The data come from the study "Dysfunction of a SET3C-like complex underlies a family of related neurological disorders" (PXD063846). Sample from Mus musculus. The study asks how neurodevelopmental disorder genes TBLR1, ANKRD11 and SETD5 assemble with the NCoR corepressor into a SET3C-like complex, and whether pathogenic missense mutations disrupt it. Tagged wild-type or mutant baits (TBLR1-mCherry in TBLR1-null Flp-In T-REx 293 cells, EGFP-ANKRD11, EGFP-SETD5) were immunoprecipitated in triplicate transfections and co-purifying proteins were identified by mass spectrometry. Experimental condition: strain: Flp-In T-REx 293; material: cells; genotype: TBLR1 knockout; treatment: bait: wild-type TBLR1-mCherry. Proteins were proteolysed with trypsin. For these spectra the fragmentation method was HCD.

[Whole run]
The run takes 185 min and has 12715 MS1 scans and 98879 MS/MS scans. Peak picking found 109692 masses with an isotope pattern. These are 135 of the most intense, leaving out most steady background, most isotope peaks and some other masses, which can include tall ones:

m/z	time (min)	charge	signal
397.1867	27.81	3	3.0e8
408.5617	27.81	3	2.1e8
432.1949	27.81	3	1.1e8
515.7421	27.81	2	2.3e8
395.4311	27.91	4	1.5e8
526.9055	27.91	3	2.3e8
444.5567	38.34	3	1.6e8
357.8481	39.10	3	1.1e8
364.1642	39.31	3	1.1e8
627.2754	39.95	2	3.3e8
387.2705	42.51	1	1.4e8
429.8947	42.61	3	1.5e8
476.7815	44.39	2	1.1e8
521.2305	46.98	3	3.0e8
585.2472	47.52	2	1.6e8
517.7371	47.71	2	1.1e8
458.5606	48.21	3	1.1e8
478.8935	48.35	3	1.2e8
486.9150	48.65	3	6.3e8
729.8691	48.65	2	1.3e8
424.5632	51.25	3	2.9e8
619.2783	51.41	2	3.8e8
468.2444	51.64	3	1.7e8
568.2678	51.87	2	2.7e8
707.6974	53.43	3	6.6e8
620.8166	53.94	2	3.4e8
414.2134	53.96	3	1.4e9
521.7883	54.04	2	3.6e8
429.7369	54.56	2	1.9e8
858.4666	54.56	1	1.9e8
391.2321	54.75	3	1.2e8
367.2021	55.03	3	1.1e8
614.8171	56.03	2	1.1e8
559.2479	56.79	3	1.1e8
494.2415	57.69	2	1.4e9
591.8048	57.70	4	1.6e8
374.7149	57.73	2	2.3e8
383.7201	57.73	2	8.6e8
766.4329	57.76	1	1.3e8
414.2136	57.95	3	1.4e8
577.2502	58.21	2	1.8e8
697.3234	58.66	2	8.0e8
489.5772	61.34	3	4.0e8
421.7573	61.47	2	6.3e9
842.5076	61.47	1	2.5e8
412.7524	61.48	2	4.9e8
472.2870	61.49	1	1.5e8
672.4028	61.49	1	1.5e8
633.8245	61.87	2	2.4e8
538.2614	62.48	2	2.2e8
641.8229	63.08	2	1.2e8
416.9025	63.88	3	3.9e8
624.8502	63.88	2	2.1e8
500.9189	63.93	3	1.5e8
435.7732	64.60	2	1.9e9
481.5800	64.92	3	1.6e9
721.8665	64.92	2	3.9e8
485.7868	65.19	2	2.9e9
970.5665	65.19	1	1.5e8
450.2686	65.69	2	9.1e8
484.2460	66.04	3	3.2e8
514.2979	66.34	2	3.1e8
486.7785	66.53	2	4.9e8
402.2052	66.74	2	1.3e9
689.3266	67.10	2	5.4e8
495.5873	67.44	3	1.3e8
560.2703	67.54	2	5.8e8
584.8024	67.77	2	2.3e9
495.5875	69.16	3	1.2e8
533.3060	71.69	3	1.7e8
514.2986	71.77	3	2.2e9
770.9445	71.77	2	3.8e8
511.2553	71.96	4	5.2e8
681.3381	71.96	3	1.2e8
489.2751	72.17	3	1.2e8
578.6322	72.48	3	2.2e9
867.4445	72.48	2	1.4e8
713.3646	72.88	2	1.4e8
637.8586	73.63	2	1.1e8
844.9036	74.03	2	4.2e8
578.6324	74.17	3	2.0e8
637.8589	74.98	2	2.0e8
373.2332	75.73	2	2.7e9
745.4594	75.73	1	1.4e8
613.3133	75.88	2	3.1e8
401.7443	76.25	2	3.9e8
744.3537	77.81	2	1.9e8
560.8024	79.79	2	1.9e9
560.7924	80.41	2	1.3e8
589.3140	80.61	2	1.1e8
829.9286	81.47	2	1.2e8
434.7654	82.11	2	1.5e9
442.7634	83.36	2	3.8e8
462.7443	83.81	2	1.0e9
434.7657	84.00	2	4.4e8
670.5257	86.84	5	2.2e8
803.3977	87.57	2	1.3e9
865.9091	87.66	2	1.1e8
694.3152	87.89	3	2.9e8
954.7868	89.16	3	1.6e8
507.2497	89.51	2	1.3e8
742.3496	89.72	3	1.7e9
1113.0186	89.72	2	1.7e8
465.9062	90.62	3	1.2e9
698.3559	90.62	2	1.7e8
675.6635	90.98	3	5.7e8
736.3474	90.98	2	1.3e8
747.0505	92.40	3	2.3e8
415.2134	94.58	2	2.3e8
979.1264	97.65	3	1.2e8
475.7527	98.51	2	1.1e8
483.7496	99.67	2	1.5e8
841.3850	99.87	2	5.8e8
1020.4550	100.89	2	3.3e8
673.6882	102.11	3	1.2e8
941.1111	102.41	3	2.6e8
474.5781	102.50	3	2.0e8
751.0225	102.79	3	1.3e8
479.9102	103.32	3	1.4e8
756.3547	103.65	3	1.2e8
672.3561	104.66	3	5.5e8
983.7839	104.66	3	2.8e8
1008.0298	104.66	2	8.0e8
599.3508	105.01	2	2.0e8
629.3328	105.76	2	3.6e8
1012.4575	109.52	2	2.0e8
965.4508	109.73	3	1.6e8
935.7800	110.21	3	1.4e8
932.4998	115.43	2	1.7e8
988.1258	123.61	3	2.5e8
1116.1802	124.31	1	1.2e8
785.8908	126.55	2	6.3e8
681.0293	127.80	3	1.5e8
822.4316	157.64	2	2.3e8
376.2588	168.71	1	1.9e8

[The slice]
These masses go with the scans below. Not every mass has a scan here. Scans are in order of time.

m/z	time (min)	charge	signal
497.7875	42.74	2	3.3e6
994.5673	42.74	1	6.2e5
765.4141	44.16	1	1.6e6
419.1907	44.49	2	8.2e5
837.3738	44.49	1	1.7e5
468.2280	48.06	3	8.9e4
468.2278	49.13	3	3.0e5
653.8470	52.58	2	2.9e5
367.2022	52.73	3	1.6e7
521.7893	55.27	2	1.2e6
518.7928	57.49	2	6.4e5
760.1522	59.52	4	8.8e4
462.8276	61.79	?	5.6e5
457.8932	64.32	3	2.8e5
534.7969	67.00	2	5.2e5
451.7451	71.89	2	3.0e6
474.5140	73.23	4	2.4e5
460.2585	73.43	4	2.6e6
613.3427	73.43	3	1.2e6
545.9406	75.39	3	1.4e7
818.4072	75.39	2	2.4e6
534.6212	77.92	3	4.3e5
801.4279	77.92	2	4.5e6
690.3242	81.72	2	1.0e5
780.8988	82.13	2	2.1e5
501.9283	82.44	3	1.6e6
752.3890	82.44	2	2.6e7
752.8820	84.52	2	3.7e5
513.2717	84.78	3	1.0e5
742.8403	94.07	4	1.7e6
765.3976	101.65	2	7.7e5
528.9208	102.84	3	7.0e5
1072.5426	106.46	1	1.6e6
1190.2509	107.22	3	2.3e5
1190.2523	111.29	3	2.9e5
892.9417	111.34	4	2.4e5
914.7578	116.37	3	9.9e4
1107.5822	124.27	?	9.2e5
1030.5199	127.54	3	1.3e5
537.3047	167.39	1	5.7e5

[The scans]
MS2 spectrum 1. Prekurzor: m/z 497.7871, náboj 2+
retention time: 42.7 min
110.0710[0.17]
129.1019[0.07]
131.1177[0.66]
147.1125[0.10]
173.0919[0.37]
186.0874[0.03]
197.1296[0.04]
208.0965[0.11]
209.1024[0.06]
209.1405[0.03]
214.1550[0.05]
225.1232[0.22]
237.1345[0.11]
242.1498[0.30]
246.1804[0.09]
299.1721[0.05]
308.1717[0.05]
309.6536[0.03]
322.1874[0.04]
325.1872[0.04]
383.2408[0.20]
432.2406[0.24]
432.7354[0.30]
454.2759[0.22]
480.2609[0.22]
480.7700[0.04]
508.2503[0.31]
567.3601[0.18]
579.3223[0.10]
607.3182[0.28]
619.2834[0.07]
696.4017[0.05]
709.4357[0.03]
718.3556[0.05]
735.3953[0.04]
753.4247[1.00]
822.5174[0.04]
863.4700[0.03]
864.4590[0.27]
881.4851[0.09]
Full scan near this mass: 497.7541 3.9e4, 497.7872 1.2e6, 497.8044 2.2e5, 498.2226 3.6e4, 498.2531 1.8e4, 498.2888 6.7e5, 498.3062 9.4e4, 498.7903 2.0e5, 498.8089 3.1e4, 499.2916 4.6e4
Interpreted peaks: y1 147.1125, y2 246.1804, y3 383.2408, y4 454.2759, y5 567.3601, y6 696.4017, y7 753.4247, y8 881.4851, b2 242.1498, b3 299.1721, y1-H2O 129.1019, y8-H2O 863.4700, y8-NH3 864.4590, y8-H2O++ 432.2406, y8-NH3++ 432.7354, b2-NH3 225.1232, a2 214.1550, int(QG) 186.0874, int(AH) 209.1024, int(HV-CO) 209.1405, int(HV) 237.1345, int(AHV) 308.1717, int(IAH) 322.1874, imm H 110.0710
Likeliest peptide: LQGEIAHVK (confident)

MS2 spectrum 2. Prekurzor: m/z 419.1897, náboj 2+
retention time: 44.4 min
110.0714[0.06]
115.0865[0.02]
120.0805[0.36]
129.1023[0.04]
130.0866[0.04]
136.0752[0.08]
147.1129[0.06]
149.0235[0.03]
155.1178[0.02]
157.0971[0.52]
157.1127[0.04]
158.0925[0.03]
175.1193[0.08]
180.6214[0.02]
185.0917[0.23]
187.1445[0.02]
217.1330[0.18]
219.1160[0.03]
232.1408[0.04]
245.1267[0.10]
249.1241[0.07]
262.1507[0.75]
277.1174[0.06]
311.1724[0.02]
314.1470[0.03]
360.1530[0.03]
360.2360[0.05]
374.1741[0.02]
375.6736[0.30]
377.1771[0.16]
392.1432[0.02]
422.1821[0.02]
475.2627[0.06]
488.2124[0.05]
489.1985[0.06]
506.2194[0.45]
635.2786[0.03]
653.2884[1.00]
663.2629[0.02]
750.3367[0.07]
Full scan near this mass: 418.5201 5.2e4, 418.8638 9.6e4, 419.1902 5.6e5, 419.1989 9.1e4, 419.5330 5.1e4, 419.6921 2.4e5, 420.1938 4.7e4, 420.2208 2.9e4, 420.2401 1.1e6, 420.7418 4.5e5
Interpreted peaks: y1 175.1193, y2 262.1507, y3 377.1771, y4 506.2194, y5 653.2884, y6 750.3367, y6++ 375.6736, b2 185.0917, b6 663.2629, y1-NH3 158.0925, y2-NH3 245.1267, y3-NH3 360.1530, y4-H2O 488.2124, y5-H2O 635.2786, b3-H2O 314.1470, a2 157.0971, int(FE-CO) 249.1241, int(FE) 277.1174, int(FED) 392.1432, int(PFED) 489.1985, imm F 120.0805
Likeliest peptide: SPFEDSR (confident)

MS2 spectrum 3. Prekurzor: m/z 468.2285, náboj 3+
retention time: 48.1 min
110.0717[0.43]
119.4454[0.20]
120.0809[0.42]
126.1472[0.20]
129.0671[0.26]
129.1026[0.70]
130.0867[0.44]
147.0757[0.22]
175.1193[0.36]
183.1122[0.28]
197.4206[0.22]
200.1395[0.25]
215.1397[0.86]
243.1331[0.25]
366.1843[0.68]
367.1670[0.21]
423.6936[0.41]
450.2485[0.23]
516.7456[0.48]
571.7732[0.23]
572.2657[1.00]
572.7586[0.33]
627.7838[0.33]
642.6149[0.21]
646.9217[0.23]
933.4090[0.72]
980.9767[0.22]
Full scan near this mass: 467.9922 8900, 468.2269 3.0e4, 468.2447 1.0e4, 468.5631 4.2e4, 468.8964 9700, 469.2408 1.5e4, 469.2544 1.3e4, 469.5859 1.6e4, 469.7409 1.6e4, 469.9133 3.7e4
Interpreted peaks: y1 175.1193, y3 450.2485, y5++ 366.1843, y6++ 423.6936, y7 933.4090, y8++ 516.7456, b2 243.1331, y9-H2O++ 571.7732, y9-NH3++ 572.2657, a2 215.1397, imm H 110.0717, imm F 120.0809
Likeliest peptide: LEQVSDSH(+57.02)FQR (likely) / LEQVSD(+57.02)SHFQR (unlikely)

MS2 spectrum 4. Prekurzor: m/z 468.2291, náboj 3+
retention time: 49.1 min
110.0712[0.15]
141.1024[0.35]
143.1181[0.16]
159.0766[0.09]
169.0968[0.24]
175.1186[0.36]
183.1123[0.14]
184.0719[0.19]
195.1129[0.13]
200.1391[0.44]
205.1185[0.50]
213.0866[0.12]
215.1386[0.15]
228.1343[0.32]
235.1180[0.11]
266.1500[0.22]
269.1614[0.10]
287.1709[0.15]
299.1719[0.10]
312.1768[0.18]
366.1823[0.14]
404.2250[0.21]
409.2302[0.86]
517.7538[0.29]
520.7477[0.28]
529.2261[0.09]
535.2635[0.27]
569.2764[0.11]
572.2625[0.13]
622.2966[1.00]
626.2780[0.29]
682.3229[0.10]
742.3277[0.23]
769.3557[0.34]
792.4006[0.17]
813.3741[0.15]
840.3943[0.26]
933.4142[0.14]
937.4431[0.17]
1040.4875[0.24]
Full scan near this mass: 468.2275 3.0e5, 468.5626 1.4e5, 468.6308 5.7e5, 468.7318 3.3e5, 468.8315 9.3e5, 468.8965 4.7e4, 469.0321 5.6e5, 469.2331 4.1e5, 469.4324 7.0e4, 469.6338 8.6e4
Interpreted peaks: y1 175.1186, y5++ 366.1823, y7 933.4142, y9-NH3++ 572.2625, b7-NH3 742.3277, a2 215.1386, imm H 110.0712
Likeliest peptide: LEQVSDSH(+57.02)FQR (unlikely)

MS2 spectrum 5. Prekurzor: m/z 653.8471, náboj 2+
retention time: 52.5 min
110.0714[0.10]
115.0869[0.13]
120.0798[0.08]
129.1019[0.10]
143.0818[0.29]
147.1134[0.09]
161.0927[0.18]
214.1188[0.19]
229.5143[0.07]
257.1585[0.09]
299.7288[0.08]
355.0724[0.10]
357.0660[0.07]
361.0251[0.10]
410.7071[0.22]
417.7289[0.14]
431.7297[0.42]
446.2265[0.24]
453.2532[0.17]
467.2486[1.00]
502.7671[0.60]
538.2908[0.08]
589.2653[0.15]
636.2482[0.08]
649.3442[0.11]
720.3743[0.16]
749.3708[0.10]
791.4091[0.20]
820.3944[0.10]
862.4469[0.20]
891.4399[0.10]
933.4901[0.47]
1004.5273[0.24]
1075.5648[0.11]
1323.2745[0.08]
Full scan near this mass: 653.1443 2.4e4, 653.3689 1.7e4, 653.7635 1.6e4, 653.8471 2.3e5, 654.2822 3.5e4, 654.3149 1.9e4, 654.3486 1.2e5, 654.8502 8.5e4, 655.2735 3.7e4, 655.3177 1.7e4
Interpreted peaks: y2 161.0927, b6 649.3442, b7 720.3743, b8 791.4091, b9 862.4469, b9++ 431.7297, b10 933.4901, b10++ 467.2486, b11 1004.5273, b11++ 502.7671, b12 1075.5648, b12++ 538.2908, y2-H2O 143.0818, y3-H2O 214.1188, imm H 110.0714
Likeliest peptide: LAQQHAAAAAAAAAA (confident)

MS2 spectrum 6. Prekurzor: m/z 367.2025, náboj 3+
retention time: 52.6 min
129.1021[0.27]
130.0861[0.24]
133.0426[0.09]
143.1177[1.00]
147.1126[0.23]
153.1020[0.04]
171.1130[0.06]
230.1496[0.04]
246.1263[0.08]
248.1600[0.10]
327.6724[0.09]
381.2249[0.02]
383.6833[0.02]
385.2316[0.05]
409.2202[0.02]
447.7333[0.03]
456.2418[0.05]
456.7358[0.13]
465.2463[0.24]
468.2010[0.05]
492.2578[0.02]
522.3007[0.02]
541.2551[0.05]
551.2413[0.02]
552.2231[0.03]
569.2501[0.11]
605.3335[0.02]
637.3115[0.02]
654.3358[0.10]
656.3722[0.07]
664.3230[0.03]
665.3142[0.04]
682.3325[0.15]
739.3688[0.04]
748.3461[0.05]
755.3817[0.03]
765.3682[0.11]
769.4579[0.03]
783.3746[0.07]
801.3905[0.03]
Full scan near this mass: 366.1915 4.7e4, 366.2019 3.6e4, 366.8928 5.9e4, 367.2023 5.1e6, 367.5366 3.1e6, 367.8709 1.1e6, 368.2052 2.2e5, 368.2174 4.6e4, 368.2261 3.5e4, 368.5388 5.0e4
Interpreted peaks: y1 147.1126, y2 248.1600, y5 656.3722, y6 769.4579, y6++ 385.2316, y7++ 465.2463, b2 171.1130, y1-H2O 129.1021, y1-NH3 130.0861, y2-H2O 230.1496, y7-H2O++ 456.2418, y7-NH3++ 456.7358, b2-H2O 153.1020, a2 143.1177, int(IH(+57.02)T) 409.2202, int(C(+57.02)IH(+57.02)) 468.2010, int(IH(+57.02)TL) 522.3007, int(C(+57.02)IH(+57.02)T) 569.2501, imm C(cam) 133.0426
Likeliest peptide: GIC(+57.02)IH(+57.02)TLTK (likely)

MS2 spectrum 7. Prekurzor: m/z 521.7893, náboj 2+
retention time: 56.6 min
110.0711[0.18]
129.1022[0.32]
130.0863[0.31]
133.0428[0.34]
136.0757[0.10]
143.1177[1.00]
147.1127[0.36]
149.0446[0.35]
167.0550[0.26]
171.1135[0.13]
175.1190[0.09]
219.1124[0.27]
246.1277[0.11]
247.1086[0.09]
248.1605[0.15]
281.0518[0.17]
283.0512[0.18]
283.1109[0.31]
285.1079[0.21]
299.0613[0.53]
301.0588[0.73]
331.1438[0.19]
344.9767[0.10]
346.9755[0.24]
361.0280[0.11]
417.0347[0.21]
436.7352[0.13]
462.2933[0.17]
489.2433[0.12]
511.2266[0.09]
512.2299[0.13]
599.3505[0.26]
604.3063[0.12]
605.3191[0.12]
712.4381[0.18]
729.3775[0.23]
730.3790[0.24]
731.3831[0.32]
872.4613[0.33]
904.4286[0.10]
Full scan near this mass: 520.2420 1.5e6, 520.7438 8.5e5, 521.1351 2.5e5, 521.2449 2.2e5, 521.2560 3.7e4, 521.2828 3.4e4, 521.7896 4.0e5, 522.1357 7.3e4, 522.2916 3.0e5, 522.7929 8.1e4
Interpreted peaks: y1 147.1127, y2 248.1605, y4 462.2933, y5 599.3505, y6 712.4381, y7 872.4613, y7++ 436.7352, b2 171.1135, b3 331.1438, y1-H2O 129.1022, y1-NH3 130.0863, a2 143.1177, int(C(+57.02)IHT) 512.2299, imm H 110.0711, imm C(cam) 133.0428
Likeliest peptide: GIC(+57.02)IHTLTK (confident)

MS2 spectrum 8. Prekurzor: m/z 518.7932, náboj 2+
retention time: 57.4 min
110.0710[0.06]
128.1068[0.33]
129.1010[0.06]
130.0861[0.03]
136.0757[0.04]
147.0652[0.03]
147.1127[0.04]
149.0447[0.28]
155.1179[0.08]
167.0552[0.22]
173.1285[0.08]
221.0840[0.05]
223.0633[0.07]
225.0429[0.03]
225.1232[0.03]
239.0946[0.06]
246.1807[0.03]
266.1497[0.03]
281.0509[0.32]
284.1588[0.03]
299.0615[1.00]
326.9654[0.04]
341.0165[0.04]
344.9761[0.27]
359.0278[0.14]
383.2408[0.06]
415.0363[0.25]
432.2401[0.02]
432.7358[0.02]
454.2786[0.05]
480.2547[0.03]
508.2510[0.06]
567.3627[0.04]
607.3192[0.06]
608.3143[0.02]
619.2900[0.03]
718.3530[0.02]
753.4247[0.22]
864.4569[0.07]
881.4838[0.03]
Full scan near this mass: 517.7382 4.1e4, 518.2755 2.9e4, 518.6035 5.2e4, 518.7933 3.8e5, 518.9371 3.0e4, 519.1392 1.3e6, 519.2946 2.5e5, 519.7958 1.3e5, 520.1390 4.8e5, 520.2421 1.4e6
Compared with scan 1, the neutral mass is about 42.01 Da heavier. The peaks in common include that scan's y1, y2, y3, y4, y5, y7 and y8. Moved by the same mass: scan 1's b2 to 284.1588.
Interpreted peaks: y1 147.1127, y2 246.1807, y3 383.2408, y4 454.2786, y5 567.3627, y7 753.4247, y8 881.4838, b2 284.1588, y1-H2O 129.1010, y1-NH3 130.0861, y8-NH3 864.4569, y8-H2O++ 432.2401, y8-NH3++ 432.7358, b2-H2O 266.1497, a1 128.1068, imm H 110.0710
Likeliest peptide: (+42.01)-LQGEIAHVK (probable)

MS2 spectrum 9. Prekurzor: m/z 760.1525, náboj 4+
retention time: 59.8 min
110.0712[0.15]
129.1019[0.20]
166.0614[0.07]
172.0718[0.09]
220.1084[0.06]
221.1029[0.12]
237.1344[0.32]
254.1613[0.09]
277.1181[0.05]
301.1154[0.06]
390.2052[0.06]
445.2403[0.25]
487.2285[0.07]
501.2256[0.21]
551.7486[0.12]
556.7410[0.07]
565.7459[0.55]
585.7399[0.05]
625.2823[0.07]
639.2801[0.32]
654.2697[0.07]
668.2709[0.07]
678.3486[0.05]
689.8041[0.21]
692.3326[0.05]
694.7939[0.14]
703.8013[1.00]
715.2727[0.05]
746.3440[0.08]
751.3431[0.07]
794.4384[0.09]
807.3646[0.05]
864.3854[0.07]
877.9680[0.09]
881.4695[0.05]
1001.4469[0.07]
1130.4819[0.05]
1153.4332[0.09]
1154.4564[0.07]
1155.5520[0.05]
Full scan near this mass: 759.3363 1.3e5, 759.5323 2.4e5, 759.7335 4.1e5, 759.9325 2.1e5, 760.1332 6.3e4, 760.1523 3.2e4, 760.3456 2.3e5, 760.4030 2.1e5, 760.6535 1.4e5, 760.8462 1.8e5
Interpreted peaks: y7 794.4384, y8 881.4695, y16++ 877.9680, b10 1155.5520, y1-H2O 129.1019
Likeliest peptide: KQQQLEEEAAKPPEPEKPVSPPPVEQK (possible)

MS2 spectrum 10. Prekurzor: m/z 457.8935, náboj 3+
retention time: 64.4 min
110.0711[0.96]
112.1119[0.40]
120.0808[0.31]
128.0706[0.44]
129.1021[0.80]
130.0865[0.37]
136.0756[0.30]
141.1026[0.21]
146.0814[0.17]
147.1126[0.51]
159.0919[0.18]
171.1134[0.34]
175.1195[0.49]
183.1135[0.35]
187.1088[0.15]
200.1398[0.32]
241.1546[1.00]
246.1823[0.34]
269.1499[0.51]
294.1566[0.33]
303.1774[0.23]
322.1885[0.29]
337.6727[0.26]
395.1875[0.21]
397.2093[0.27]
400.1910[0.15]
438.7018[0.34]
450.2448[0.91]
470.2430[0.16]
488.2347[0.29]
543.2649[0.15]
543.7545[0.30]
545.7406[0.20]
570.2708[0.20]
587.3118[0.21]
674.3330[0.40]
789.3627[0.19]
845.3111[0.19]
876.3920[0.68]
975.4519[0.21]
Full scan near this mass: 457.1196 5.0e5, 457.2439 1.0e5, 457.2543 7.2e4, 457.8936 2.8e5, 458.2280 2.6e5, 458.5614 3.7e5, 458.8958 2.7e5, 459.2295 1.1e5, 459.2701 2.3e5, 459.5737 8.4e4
Interpreted peaks: y1 175.1195, y2 303.1774, y3 450.2448, y4 587.3118, y4++ 294.1566, y5 674.3330, y5++ 337.6727, y6 789.3627, y6++ 395.1875, y7 876.3920, y7++ 438.7018, y8 975.4519, y8++ 488.2347, b2 269.1499, b3 397.2093, y4-NH3 570.2708, y9-H2O++ 543.2649, y9-NH3++ 543.7545, a1 112.1119, a2 241.1546, int(VS) 187.1088, imm H 110.0711, imm F 120.0808
Likeliest peptide: (+26.02)-LEQVSDSHFQR (probable)

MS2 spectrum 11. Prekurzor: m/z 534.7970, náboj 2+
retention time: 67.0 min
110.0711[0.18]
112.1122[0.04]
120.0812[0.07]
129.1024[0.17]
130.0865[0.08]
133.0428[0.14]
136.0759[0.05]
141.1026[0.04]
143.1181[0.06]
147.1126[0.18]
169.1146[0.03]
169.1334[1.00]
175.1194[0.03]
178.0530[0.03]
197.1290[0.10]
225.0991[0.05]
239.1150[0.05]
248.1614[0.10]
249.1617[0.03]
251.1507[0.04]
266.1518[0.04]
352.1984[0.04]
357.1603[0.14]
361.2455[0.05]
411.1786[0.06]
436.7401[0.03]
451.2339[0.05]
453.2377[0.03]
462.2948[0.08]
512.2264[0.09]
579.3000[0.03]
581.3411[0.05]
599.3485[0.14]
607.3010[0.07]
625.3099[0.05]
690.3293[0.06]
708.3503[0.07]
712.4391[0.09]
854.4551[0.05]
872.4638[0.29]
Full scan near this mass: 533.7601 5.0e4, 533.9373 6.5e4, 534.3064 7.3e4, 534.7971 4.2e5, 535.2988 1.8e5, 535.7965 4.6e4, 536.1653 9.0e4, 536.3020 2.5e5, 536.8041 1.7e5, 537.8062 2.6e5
Compared with scan 7, the neutral mass is about 26.02 Da heavier. Shared peaks include that scan's y1, y2, y4, y5, y6, y7 and y7++. Shifted by that mass: scan 7's b2 to 197.1290, b3 to 357.1603.
Interpreted peaks: y1 147.1126, y2 248.1614, y3 361.2455, y4 462.2948, y5 599.3485, y6 712.4391, y7 872.4638, y7++ 436.7401, b2 197.1290, b3 357.1603, b5 607.3010, b6 708.3503, y1-H2O 129.1024, y1-NH3 130.0865, y5-H2O 581.3411, y7-H2O 854.4551, b6-H2O 690.3293, a2 169.1334, int(HT) 239.1150, int(IH) 251.1507, int(IHT) 352.1984, int(C(+57.02)IH) 411.1786, int(C(+57.02)IHT) 512.2264, imm H 110.0711, imm C(cam) 133.0428
Likeliest peptide: (+26.02)-GIC(+57.02)IHTLTK (probable)

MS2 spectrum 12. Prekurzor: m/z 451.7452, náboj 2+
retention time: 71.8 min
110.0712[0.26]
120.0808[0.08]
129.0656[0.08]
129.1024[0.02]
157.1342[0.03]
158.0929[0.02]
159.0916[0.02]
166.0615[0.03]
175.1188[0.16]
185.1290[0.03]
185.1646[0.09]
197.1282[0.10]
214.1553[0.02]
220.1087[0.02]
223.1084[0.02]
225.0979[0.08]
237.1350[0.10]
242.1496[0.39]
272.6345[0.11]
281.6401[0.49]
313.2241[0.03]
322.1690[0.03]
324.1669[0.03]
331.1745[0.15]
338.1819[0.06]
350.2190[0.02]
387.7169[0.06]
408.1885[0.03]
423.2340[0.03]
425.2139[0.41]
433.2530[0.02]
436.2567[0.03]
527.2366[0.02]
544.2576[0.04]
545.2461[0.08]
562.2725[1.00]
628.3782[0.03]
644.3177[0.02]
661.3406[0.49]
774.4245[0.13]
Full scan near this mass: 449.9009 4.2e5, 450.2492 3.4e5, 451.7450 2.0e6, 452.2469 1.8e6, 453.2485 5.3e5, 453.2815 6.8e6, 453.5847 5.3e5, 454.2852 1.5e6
Interpreted peaks: y1 175.1188, y2 338.1819, y3 425.2139, y4 562.2725, y4++ 281.6401, y5 661.3406, y5++ 331.1745, y6 774.4245, y6++ 387.7169, y7++ 423.2340, b2 129.0656, b3 242.1496, y1-NH3 158.0929, y3-NH3 408.1885, y4-H2O 544.2576, y4-NH3 545.2461, y4-H2O++ 272.6345, y5-NH3 644.3177, y5-H2O++ 322.1690, a3 214.1553, int(AL-CO) 157.1342, int(AL) 185.1290, int(HS) 225.0979, int(VH) 237.1350, int(VHS) 324.1669, int(LVH) 350.2190, imm H 110.0712
Likeliest peptide: GALVHSYR (confident)

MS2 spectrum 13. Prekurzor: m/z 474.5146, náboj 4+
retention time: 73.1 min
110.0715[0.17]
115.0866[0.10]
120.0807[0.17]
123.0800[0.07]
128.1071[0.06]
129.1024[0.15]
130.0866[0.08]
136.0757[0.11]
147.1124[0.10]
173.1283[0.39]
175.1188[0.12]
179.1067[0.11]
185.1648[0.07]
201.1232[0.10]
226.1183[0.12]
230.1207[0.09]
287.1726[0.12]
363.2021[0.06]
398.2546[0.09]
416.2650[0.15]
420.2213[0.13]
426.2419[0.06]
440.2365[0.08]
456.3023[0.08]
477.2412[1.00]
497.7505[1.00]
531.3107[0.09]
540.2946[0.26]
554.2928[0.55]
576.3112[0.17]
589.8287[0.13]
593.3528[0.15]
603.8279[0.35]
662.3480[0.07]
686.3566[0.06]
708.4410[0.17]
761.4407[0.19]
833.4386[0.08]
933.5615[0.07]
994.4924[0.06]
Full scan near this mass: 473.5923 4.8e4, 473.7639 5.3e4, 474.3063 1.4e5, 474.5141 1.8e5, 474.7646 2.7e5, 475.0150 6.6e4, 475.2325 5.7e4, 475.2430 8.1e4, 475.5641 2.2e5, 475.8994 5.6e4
Interpreted peaks: y1 175.1188, y3 363.2021, y4 420.2213, y5 477.2412, y6 576.3112, b7++ 440.2365, b8 994.4924, b8++ 497.7505, b9++ 554.2928, b10++ 603.8279, y5-H2O++ 230.1207, imm H 110.0715
Likeliest peptide: (+57.02)-LDKSQIHDIVLVGGSTR (possible) / LDKSQIH(+57.02)DIVLVGGSTR (unlikely) / LDK(+57.02)SQIHDIVLVGGSTR (unlikely)

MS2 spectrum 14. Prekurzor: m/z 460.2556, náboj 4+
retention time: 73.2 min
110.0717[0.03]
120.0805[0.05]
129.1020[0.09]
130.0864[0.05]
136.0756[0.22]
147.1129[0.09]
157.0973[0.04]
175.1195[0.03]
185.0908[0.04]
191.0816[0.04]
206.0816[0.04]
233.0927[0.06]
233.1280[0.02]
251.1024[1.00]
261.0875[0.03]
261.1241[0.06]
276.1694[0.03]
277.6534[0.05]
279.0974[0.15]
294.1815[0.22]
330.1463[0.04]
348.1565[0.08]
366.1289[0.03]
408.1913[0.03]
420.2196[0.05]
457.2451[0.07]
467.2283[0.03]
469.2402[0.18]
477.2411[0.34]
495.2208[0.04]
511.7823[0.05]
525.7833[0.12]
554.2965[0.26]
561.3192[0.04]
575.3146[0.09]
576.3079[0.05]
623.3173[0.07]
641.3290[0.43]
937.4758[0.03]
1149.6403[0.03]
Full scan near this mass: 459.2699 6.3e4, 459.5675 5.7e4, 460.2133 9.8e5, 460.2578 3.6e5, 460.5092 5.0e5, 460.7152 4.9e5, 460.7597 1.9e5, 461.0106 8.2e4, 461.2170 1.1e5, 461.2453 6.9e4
Interpreted peaks: y1 175.1195, y2 276.1694, y4 420.2196, y5 477.2411, y6 576.3079, b8 937.4758, b8++ 469.2402, b9++ 525.7833, b10 1149.6403, b10++ 575.3146, b5-H2O 554.2965, b5-H2O++ 277.6534, imm H 110.0717
Likeliest peptide: LDKSQIHDIVLVGGSTR (probable)

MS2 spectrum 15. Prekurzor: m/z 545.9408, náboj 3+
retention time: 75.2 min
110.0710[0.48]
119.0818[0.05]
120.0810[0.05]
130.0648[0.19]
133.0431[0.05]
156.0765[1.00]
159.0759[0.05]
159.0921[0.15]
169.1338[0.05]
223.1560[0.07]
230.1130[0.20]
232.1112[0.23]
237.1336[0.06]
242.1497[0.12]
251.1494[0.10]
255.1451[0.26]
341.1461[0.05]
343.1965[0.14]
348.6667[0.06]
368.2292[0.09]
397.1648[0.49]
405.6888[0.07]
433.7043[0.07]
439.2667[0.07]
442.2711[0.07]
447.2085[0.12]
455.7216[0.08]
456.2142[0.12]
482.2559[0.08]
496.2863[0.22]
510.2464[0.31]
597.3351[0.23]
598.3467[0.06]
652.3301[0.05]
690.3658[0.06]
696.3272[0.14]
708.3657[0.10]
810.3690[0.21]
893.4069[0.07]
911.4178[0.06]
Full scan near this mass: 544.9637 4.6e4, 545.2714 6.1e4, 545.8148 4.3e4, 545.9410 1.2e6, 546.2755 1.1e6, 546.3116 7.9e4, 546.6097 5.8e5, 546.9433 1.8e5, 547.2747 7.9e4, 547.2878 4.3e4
Interpreted peaks: y1 156.0765, y2 255.1451, y3 368.2292, y4 439.2667, y5 496.2863, y6 597.3351, b3 397.1648, b4 510.2464, b5 696.3272, b5++ 348.6667, b6 810.3690, b6++ 405.6888, b7 911.4178, b7++ 456.2142, y2-H2O 237.1336, y7-NH3 708.3657, b7-H2O 893.4069, b7-H2O++ 447.2085, a1 133.0431, a2 232.1112, a4 482.2559, int(TG) 159.0759, int(HI-CO) 223.1560, int(TQ) 230.1130, int(GAL) 242.1497, int(HI) 251.1494, int(TGAL) 343.1965, imm H 110.0710, imm W 159.0921
Likeliest peptide: C(+57.02)VHIWNTQTGALVH (confident)

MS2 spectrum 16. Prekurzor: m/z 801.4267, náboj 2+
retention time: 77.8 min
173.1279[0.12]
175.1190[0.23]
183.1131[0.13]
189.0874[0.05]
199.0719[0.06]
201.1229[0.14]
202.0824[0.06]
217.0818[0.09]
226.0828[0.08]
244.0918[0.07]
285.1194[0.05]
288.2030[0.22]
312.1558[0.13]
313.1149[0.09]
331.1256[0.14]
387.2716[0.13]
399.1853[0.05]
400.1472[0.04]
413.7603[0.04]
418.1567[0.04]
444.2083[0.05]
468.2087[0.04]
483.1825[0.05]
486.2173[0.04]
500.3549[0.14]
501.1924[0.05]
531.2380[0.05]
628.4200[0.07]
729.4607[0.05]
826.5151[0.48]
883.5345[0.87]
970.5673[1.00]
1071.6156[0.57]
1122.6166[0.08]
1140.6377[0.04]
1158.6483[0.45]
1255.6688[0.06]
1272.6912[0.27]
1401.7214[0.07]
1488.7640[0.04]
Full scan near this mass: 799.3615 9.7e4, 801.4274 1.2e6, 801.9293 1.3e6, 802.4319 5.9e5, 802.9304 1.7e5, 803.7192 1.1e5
Interpreted peaks: y1 175.1190, y2 288.2030, y3 387.2716, y4 500.3549, y5 628.4200, y6 729.4607, y7 826.5151, y7++ 413.7603, y8 883.5345, y9 970.5673, y10 1071.6156, y11 1158.6483, y12 1272.6912, y13 1401.7214, y14 1488.7640, b2 201.1229, b4 444.2083, b5 531.2380, y11-H2O 1140.6377, y12-NH3 1255.6688, b2-H2O 183.1131, b3-H2O 312.1558, a2 173.1279, int(ST) 189.0874, int(SE-H2O) 199.0719, int(NS) 202.0824, int(SE) 217.0818, int(EN-H2O) 226.0828, int(EN) 244.0918, int(SEN-H2O) 313.1149, int(SEN) 331.1256, int(SENS) 418.1567
Likeliest peptide: LSENSTSGPTQLVLR (confident)

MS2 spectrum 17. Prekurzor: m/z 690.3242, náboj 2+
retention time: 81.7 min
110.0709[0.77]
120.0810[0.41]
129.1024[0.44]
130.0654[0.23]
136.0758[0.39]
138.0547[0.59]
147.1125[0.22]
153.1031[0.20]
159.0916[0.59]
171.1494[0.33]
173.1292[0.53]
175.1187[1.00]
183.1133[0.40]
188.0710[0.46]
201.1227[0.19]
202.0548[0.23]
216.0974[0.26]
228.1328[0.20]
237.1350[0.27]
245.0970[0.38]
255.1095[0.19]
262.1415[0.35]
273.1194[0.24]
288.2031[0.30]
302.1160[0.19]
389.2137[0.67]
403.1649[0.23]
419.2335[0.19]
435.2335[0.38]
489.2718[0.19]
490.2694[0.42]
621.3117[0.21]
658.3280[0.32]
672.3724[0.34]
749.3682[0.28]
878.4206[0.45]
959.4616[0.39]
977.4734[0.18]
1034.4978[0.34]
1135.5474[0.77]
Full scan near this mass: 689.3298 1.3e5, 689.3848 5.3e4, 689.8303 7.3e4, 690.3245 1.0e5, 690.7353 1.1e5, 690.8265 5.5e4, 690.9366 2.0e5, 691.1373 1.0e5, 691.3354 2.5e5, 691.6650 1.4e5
Interpreted peaks: y1 175.1187, y3 435.2335, y4 621.3117, y5 749.3682, y6 878.4206, y7 977.4734, y8 1034.4978, y9 1135.5474, b2 245.0970, b4 403.1649, y7-H2O 959.4616, imm Y 136.0758, imm W 159.0916
Likeliest peptide: (+42.01)-AMTGVEQWPYR (likely)

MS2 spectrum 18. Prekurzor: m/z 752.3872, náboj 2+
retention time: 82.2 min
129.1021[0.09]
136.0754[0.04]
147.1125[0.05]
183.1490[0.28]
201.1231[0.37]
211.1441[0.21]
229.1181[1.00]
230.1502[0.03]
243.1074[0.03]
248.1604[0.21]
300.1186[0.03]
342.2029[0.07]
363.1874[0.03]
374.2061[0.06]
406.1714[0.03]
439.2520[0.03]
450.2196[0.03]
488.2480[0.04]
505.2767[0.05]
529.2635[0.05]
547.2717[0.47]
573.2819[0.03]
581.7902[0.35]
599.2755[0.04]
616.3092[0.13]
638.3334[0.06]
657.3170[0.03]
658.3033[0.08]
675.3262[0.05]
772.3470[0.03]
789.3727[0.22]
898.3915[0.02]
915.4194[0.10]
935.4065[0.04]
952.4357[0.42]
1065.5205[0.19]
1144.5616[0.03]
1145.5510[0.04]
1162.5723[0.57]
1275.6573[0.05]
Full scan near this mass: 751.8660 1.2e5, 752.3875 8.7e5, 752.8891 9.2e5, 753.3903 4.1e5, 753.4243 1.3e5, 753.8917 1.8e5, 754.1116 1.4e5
Interpreted peaks: y1 147.1125, y2 248.1604, y3 363.1874, y4 450.2196, y5 547.2717, y6 675.3262, y7 789.3727, y8 952.4357, y9 1065.5205, y10 1162.5723, y10++ 581.7902, y11 1275.6573, y11++ 638.3334, b2 229.1181, b3 342.2029, b4 439.2520, y1-H2O 129.1021, y2-H2O 230.1502, y5-H2O 529.2635, y6-H2O 657.3170, y6-NH3 658.3033, y7-NH3 772.3470, y8-NH3 935.4065, y10-H2O 1144.5616, y10-NH3 1145.5510, y10-NH3++ 573.2819, a2 201.1231, int(LP-CO) 183.1490, int(LP) 211.1441, int(NQ) 243.1074, int(PSD) 300.1186, int(PLY) 374.2061, int(YNQ) 406.1714, int(PLYN) 488.2480, int(PLYNQ) 616.3092, imm Y 136.0754
Likeliest peptide: VELPLYNQPSDTK (confident)

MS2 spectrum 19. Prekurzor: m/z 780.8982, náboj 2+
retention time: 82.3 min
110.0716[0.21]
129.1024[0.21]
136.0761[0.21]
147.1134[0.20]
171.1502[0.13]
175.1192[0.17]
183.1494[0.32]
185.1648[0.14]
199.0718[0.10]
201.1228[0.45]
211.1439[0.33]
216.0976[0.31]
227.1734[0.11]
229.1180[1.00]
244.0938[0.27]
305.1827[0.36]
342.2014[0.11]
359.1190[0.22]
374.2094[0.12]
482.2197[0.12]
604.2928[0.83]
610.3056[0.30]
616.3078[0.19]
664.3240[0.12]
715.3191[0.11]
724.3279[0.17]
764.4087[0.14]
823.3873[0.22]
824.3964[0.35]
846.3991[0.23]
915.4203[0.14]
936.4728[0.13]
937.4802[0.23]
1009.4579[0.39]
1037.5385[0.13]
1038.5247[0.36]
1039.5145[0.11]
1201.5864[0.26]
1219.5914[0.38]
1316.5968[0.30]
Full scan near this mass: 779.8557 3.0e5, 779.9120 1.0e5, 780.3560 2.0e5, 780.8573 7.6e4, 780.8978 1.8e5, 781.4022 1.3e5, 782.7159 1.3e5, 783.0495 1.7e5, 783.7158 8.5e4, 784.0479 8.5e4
Interpreted peaks: nothing assigned
Likeliest peptide: no confident match

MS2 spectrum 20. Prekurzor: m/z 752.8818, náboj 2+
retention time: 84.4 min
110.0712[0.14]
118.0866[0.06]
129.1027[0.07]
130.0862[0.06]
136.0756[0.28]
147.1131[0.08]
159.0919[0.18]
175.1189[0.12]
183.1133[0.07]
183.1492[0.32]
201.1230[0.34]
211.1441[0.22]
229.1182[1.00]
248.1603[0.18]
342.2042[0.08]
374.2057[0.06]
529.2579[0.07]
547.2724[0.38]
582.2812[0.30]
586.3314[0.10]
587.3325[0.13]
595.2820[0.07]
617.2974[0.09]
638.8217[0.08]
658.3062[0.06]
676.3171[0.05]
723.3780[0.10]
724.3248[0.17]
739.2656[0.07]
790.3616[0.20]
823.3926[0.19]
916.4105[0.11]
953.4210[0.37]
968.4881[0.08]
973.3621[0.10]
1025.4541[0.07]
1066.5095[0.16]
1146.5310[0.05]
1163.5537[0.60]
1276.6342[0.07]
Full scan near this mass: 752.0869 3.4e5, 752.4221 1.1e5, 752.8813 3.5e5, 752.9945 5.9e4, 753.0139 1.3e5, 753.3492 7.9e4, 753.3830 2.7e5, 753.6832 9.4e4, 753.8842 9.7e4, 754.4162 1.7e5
Against scan 18, this peptide measures about 0.99 Da heavier. The peaks in common include that scan's b2, b3, y1, y2 and y5. Shifted by that mass: that scan's y6 to 676.3171, y7 to 790.3616, y8 to 953.4210, y9 to 1066.5095, y10 to 1163.5537.
Interpreted peaks: y1 147.1131, y2 248.1603, y5 547.2724, y6 676.3171, y7 790.3616, y8 953.4210, y9 1066.5095, y10 1163.5537, y10++ 582.2812, y11 1276.6342, y11++ 638.8217, b2 229.1182, b3 342.2042, y1-H2O 129.1027, y1-NH3 130.0862, y5-H2O 529.2579, y6-H2O 658.3062, y10-NH3 1146.5310, a2 201.1230, int(LP-CO) 183.1492, int(LP) 211.1441, int(PLY) 374.2057, int(PLYNQ(+0.98)) 617.2974, imm Y 136.0756
Likeliest peptide: VELPLYNQ(+0.98)PSDTK (probable) / VELPLYN(+0.98)QPSDTK (unlikely)

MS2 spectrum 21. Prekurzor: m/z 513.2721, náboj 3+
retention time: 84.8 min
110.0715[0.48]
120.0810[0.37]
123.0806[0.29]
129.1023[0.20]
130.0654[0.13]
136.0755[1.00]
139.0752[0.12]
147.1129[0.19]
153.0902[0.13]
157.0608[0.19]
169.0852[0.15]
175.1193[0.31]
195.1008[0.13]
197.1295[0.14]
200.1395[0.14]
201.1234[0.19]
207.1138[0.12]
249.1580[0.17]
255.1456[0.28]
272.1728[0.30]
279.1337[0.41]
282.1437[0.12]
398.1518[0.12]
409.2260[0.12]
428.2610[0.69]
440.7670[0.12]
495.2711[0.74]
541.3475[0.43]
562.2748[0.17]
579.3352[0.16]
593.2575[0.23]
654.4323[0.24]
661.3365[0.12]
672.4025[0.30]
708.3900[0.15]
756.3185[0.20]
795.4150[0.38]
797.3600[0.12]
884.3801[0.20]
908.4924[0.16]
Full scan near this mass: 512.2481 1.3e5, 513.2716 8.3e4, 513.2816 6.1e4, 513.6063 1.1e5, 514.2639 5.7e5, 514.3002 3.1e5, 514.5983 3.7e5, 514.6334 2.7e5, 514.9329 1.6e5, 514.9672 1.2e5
Interpreted peaks: y1 175.1193, y2 272.1728, y4 428.2610, y5 541.3475, y6 654.4323, b2 200.1395, b5 593.2575, b6 756.3185, b7 884.3801, y2-NH3 255.1456, int(VP) 197.1295, imm Y 136.0755
Likeliest peptide: AKDDYYQILGVPR (confident)

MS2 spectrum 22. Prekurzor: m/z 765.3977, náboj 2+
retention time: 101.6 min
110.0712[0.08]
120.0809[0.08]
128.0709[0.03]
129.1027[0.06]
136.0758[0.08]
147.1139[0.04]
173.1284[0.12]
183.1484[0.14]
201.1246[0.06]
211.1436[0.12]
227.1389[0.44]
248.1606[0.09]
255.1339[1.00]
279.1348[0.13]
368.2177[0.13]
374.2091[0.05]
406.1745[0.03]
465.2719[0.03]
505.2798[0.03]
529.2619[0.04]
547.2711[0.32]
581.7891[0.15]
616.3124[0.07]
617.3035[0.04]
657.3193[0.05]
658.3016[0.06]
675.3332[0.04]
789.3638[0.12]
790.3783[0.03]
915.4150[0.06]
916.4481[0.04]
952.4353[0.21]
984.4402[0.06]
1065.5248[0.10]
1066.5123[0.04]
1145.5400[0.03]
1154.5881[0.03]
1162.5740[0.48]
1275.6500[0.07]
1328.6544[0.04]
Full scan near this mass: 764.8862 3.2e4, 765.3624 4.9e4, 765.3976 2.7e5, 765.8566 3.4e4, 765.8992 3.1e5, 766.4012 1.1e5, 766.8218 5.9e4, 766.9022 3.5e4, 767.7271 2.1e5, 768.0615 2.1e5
Compared with scan 18, the neutral mass is about 26.02 Da heavier. Recurring here: that scan's y5, y6, y7, y8, y9, y10, y10++ and y11. Moved by the same mass: that scan's b2 to 255.1339, b3 to 368.2177, b4 to 465.2719.
Interpreted peaks: y1 147.1139, y2 248.1606, y5 547.2711, y6 675.3332, y7 789.3638, y8 952.4353, y9 1065.5248, y10 1162.5740, y10++ 581.7891, y11 1275.6500, b2 255.1339, b3 368.2177, b4 465.2719, y1-H2O 129.1027, y5-H2O 529.2619, y6-H2O 657.3193, y6-NH3 658.3016, y10-NH3 1145.5400, a2 227.1389, int(LP-CO) 183.1484, int(LP) 211.1436, int(PLY) 374.2091, int(YNQ) 406.1745, int(PLYNQ) 616.3124, imm Y 136.0758
Likeliest peptide: (+26.02)-VELPLYNQPSDTK (probable)

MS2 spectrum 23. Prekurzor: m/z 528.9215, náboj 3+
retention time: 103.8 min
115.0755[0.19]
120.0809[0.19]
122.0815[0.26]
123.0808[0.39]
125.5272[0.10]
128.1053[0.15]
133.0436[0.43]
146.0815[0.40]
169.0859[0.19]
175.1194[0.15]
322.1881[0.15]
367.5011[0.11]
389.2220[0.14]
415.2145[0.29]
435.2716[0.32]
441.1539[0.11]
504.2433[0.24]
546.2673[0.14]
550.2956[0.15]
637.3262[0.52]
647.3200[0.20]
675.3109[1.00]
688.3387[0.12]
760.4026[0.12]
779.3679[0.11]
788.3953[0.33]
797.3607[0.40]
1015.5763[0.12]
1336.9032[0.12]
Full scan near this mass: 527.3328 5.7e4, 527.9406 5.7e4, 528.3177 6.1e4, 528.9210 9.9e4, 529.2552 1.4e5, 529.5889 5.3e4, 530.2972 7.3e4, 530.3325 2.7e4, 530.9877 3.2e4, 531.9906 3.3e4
Interpreted peaks: y1 175.1194, y2 322.1881, y3 435.2716, y4 550.2956, y5 637.3262, y6 797.3607, b4 546.2673, b5 675.3109, b6 788.3953, a6 760.4026, imm F 120.0809, imm C(cam) 133.0436
Likeliest peptide: (+42.01)-ARFEELC(+57.02)SDLFR (likely)

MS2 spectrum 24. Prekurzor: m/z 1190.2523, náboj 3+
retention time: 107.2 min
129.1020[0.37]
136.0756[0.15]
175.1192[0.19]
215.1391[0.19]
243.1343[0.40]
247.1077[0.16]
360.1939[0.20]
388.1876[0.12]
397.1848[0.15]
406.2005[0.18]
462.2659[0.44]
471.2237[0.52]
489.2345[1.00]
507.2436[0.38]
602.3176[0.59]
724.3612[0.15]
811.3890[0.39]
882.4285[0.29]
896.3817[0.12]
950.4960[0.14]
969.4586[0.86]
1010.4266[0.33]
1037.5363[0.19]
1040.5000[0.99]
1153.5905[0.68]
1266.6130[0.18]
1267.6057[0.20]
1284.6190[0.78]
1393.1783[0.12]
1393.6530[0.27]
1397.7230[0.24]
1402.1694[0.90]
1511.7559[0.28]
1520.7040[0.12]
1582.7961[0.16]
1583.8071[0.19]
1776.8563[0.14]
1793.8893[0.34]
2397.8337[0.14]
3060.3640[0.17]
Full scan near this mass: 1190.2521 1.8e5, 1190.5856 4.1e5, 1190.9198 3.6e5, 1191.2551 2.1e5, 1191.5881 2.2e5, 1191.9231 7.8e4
Interpreted peaks: y1 175.1192, y4 462.2659, y6 724.3612, y7 811.3890, y8 882.4285, y9 969.4586, y10 1040.5000, y11 1153.5905, y12 1284.6190, y13 1397.7230, y14 1511.7559, y15 1582.7961, y17 1793.8893, y25++ 1266.6130, b2 243.1343, b3 406.2005, b4 507.2436, b7 950.4960, b8 1037.5363, y12-NH3 1267.6057, y17-NH3 1776.8563, y27-H2O++ 1402.1694, b3-H2O 388.1876, b4-H2O 489.2345, b5-H2O 602.3176, a2 215.1391, int(NPNA) 397.1848, imm Y 136.0756, y15 13C 1583.8071
Likeliest peptide: EIYTIKW(+15.99)SPTGPGTNNPNANLMLASASFDSTVR (confident)

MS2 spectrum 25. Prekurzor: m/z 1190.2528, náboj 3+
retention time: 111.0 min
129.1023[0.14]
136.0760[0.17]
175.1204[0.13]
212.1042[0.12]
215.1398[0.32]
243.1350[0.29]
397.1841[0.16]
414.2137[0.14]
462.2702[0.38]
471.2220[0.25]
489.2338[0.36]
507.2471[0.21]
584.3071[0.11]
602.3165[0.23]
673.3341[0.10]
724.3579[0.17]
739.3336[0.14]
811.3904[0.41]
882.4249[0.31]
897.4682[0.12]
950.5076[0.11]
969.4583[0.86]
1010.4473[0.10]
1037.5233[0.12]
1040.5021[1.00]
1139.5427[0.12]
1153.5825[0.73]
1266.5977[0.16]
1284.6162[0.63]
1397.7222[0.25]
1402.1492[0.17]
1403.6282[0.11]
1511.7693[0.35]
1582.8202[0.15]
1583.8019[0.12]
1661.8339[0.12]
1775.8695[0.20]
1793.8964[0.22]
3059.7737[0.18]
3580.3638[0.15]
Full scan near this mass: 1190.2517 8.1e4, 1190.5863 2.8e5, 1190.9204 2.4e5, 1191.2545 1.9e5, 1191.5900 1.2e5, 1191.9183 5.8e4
The same precursor as scan 24, but 4 min later. Recurring here: that scan's y10, y11, y12, y13, y14, y15, y17 and y25++.
Interpreted peaks: y1 175.1204, y4 462.2702, y6 724.3579, y7 811.3904, y8 882.4249, y9 969.4583, y10 1040.5021, y11 1153.5825, y12 1284.6162, y13 1397.7222, y14 1511.7693, y15 1582.8202, y17 1793.8964, y25++ 1266.5977, b2 243.1350, b4 507.2471, b7 950.5076, b8 1037.5233, b15 1661.8339, b16 1775.8695, y27-H2O++ 1402.1492, b4-H2O 489.2338, b5-H2O 602.3165, a2 215.1398, int(NP) 212.1042, int(NPNA) 397.1841, imm Y 136.0760
Likeliest peptide: EIYTIKW(+15.99)SPTGPGTNNPNANLMLASASFDSTVR (confident)

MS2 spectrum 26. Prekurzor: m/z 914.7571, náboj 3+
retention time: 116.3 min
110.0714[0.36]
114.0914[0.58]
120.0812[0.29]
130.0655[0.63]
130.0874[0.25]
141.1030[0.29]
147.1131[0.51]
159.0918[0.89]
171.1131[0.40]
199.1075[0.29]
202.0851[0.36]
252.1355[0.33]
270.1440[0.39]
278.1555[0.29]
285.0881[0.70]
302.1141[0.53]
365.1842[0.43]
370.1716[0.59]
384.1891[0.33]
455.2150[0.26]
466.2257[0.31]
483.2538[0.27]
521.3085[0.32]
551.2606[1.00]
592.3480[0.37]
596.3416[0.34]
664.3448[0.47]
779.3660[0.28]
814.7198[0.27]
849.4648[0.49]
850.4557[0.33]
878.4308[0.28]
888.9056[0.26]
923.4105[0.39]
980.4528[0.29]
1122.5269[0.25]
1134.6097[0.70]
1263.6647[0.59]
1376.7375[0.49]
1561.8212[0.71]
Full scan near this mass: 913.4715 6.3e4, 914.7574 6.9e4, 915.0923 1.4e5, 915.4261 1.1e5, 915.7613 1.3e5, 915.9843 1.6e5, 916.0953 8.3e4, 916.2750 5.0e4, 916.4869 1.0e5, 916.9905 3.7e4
Interpreted peaks: y1 147.1131, y2 278.1555, y3 365.1842, y4 551.2606, y5 664.3448, y6 849.4648, y15++ 923.4105, b2 302.1141, y1-NH3 130.0874, int(PTGN) 370.1716, int(PTGNL) 483.2538, int(PTGNLL) 596.3416, imm W 159.0918
Likeliest peptide: WDPTGNLLASC(+57.02)SDDM(+15.99)TLK(+57.02)IWSMK (possible)

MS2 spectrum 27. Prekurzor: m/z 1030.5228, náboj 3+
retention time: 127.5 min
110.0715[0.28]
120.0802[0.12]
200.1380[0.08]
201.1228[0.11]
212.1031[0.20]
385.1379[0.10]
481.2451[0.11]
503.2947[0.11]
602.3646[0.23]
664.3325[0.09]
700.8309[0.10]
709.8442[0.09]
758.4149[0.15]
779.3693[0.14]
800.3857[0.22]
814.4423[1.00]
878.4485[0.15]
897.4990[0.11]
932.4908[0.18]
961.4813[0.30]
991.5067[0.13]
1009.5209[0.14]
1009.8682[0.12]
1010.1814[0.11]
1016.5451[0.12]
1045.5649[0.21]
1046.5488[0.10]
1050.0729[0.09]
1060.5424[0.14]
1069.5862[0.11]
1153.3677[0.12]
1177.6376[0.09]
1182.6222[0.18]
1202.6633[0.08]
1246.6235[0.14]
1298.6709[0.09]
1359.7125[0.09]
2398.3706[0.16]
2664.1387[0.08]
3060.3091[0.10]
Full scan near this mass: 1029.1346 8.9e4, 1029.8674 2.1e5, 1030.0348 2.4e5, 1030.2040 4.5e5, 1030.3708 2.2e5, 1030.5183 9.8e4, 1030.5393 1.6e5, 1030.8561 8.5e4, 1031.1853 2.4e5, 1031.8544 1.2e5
Interpreted peaks: y4 503.2947, y5 602.3646, y7 814.4423, y8 961.4813, y8++ 481.2451, y9 1060.5424, y11 1246.6235, y12 1359.7125, y19++ 1050.0729, y11-CH4SO 1182.6222, b4-H2O 385.1379, b13-NH3++ 700.8309, b15-H2O++ 800.3857, int(SL) 201.1228, imm F 120.0802
Likeliest peptide: EDGTLFDGRPIESLSLIDAVM(+15.99)PDVVQTR (probable)

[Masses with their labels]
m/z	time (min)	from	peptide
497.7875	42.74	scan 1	LQGEIAHVK
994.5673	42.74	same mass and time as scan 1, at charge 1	LQGEIAHVK
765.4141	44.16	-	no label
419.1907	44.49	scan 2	SPFEDSR
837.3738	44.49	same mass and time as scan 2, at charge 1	SPFEDSR
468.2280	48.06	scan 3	LEQVSDSH(+57.02)FQR (uncertain)
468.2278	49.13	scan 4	LEQVSDSH(+57.02)FQR (only a guess)
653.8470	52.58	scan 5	LAQQHAAAAAAAAAA
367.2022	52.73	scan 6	GIC(+57.02)IH(+57.02)TLTK (uncertain)
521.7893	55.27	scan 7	GIC(+57.02)IHTLTK
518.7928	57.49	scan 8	(+42.01)-LQGEIAHVK
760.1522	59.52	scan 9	KQQQLEEEAAKPPEPEKPVSPPPVEQK (uncertain)
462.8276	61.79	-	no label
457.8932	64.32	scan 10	(+26.02)-LEQVSDSHFQR
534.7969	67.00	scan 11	(+26.02)-GIC(+57.02)IHTLTK
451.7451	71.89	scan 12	GALVHSYR
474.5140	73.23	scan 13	(+57.02)-LDKSQIHDIVLVGGSTR (uncertain)
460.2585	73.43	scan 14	LDKSQIHDIVLVGGSTR
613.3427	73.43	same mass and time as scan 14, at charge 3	LDKSQIHDIVLVGGSTR
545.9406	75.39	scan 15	C(+57.02)VHIWNTQTGALVH
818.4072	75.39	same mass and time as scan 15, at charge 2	C(+57.02)VHIWNTQTGALVH
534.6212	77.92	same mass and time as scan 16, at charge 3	LSENSTSGPTQLVLR
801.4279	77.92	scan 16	LSENSTSGPTQLVLR
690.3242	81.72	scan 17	(+42.01)-AMTGVEQWPYR (uncertain)
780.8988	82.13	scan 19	no label
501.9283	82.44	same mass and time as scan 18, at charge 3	VELPLYNQPSDTK
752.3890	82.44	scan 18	VELPLYNQPSDTK
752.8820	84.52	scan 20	VELPLYNQ(+0.98)PSDTK (site uncertain)
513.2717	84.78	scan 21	AKDDYYQILGVPR
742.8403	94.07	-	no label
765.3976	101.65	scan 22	(+26.02)-VELPLYNQPSDTK
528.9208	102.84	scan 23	(+42.01)-ARFEELC(+57.02)SDLFR (uncertain)
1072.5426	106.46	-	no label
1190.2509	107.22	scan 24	EIYTIKW(+15.99)SPTGPGTNNPNANLMLASASFDSTVR
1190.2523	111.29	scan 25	EIYTIKW(+15.99)SPTGPGTNNPNANLMLASASFDSTVR
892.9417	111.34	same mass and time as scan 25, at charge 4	EIYTIKW(+15.99)SPTGPGTNNPNANLMLASASFDSTVR
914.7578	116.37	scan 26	WDPTGNLLASC(+57.02)SDDM(+15.99)TLK(+57.02)IWSMK (only a guess)
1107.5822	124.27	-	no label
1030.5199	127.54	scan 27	EDGTLFDGRPIESLSLIDAVM(+15.99)PDVVQTR
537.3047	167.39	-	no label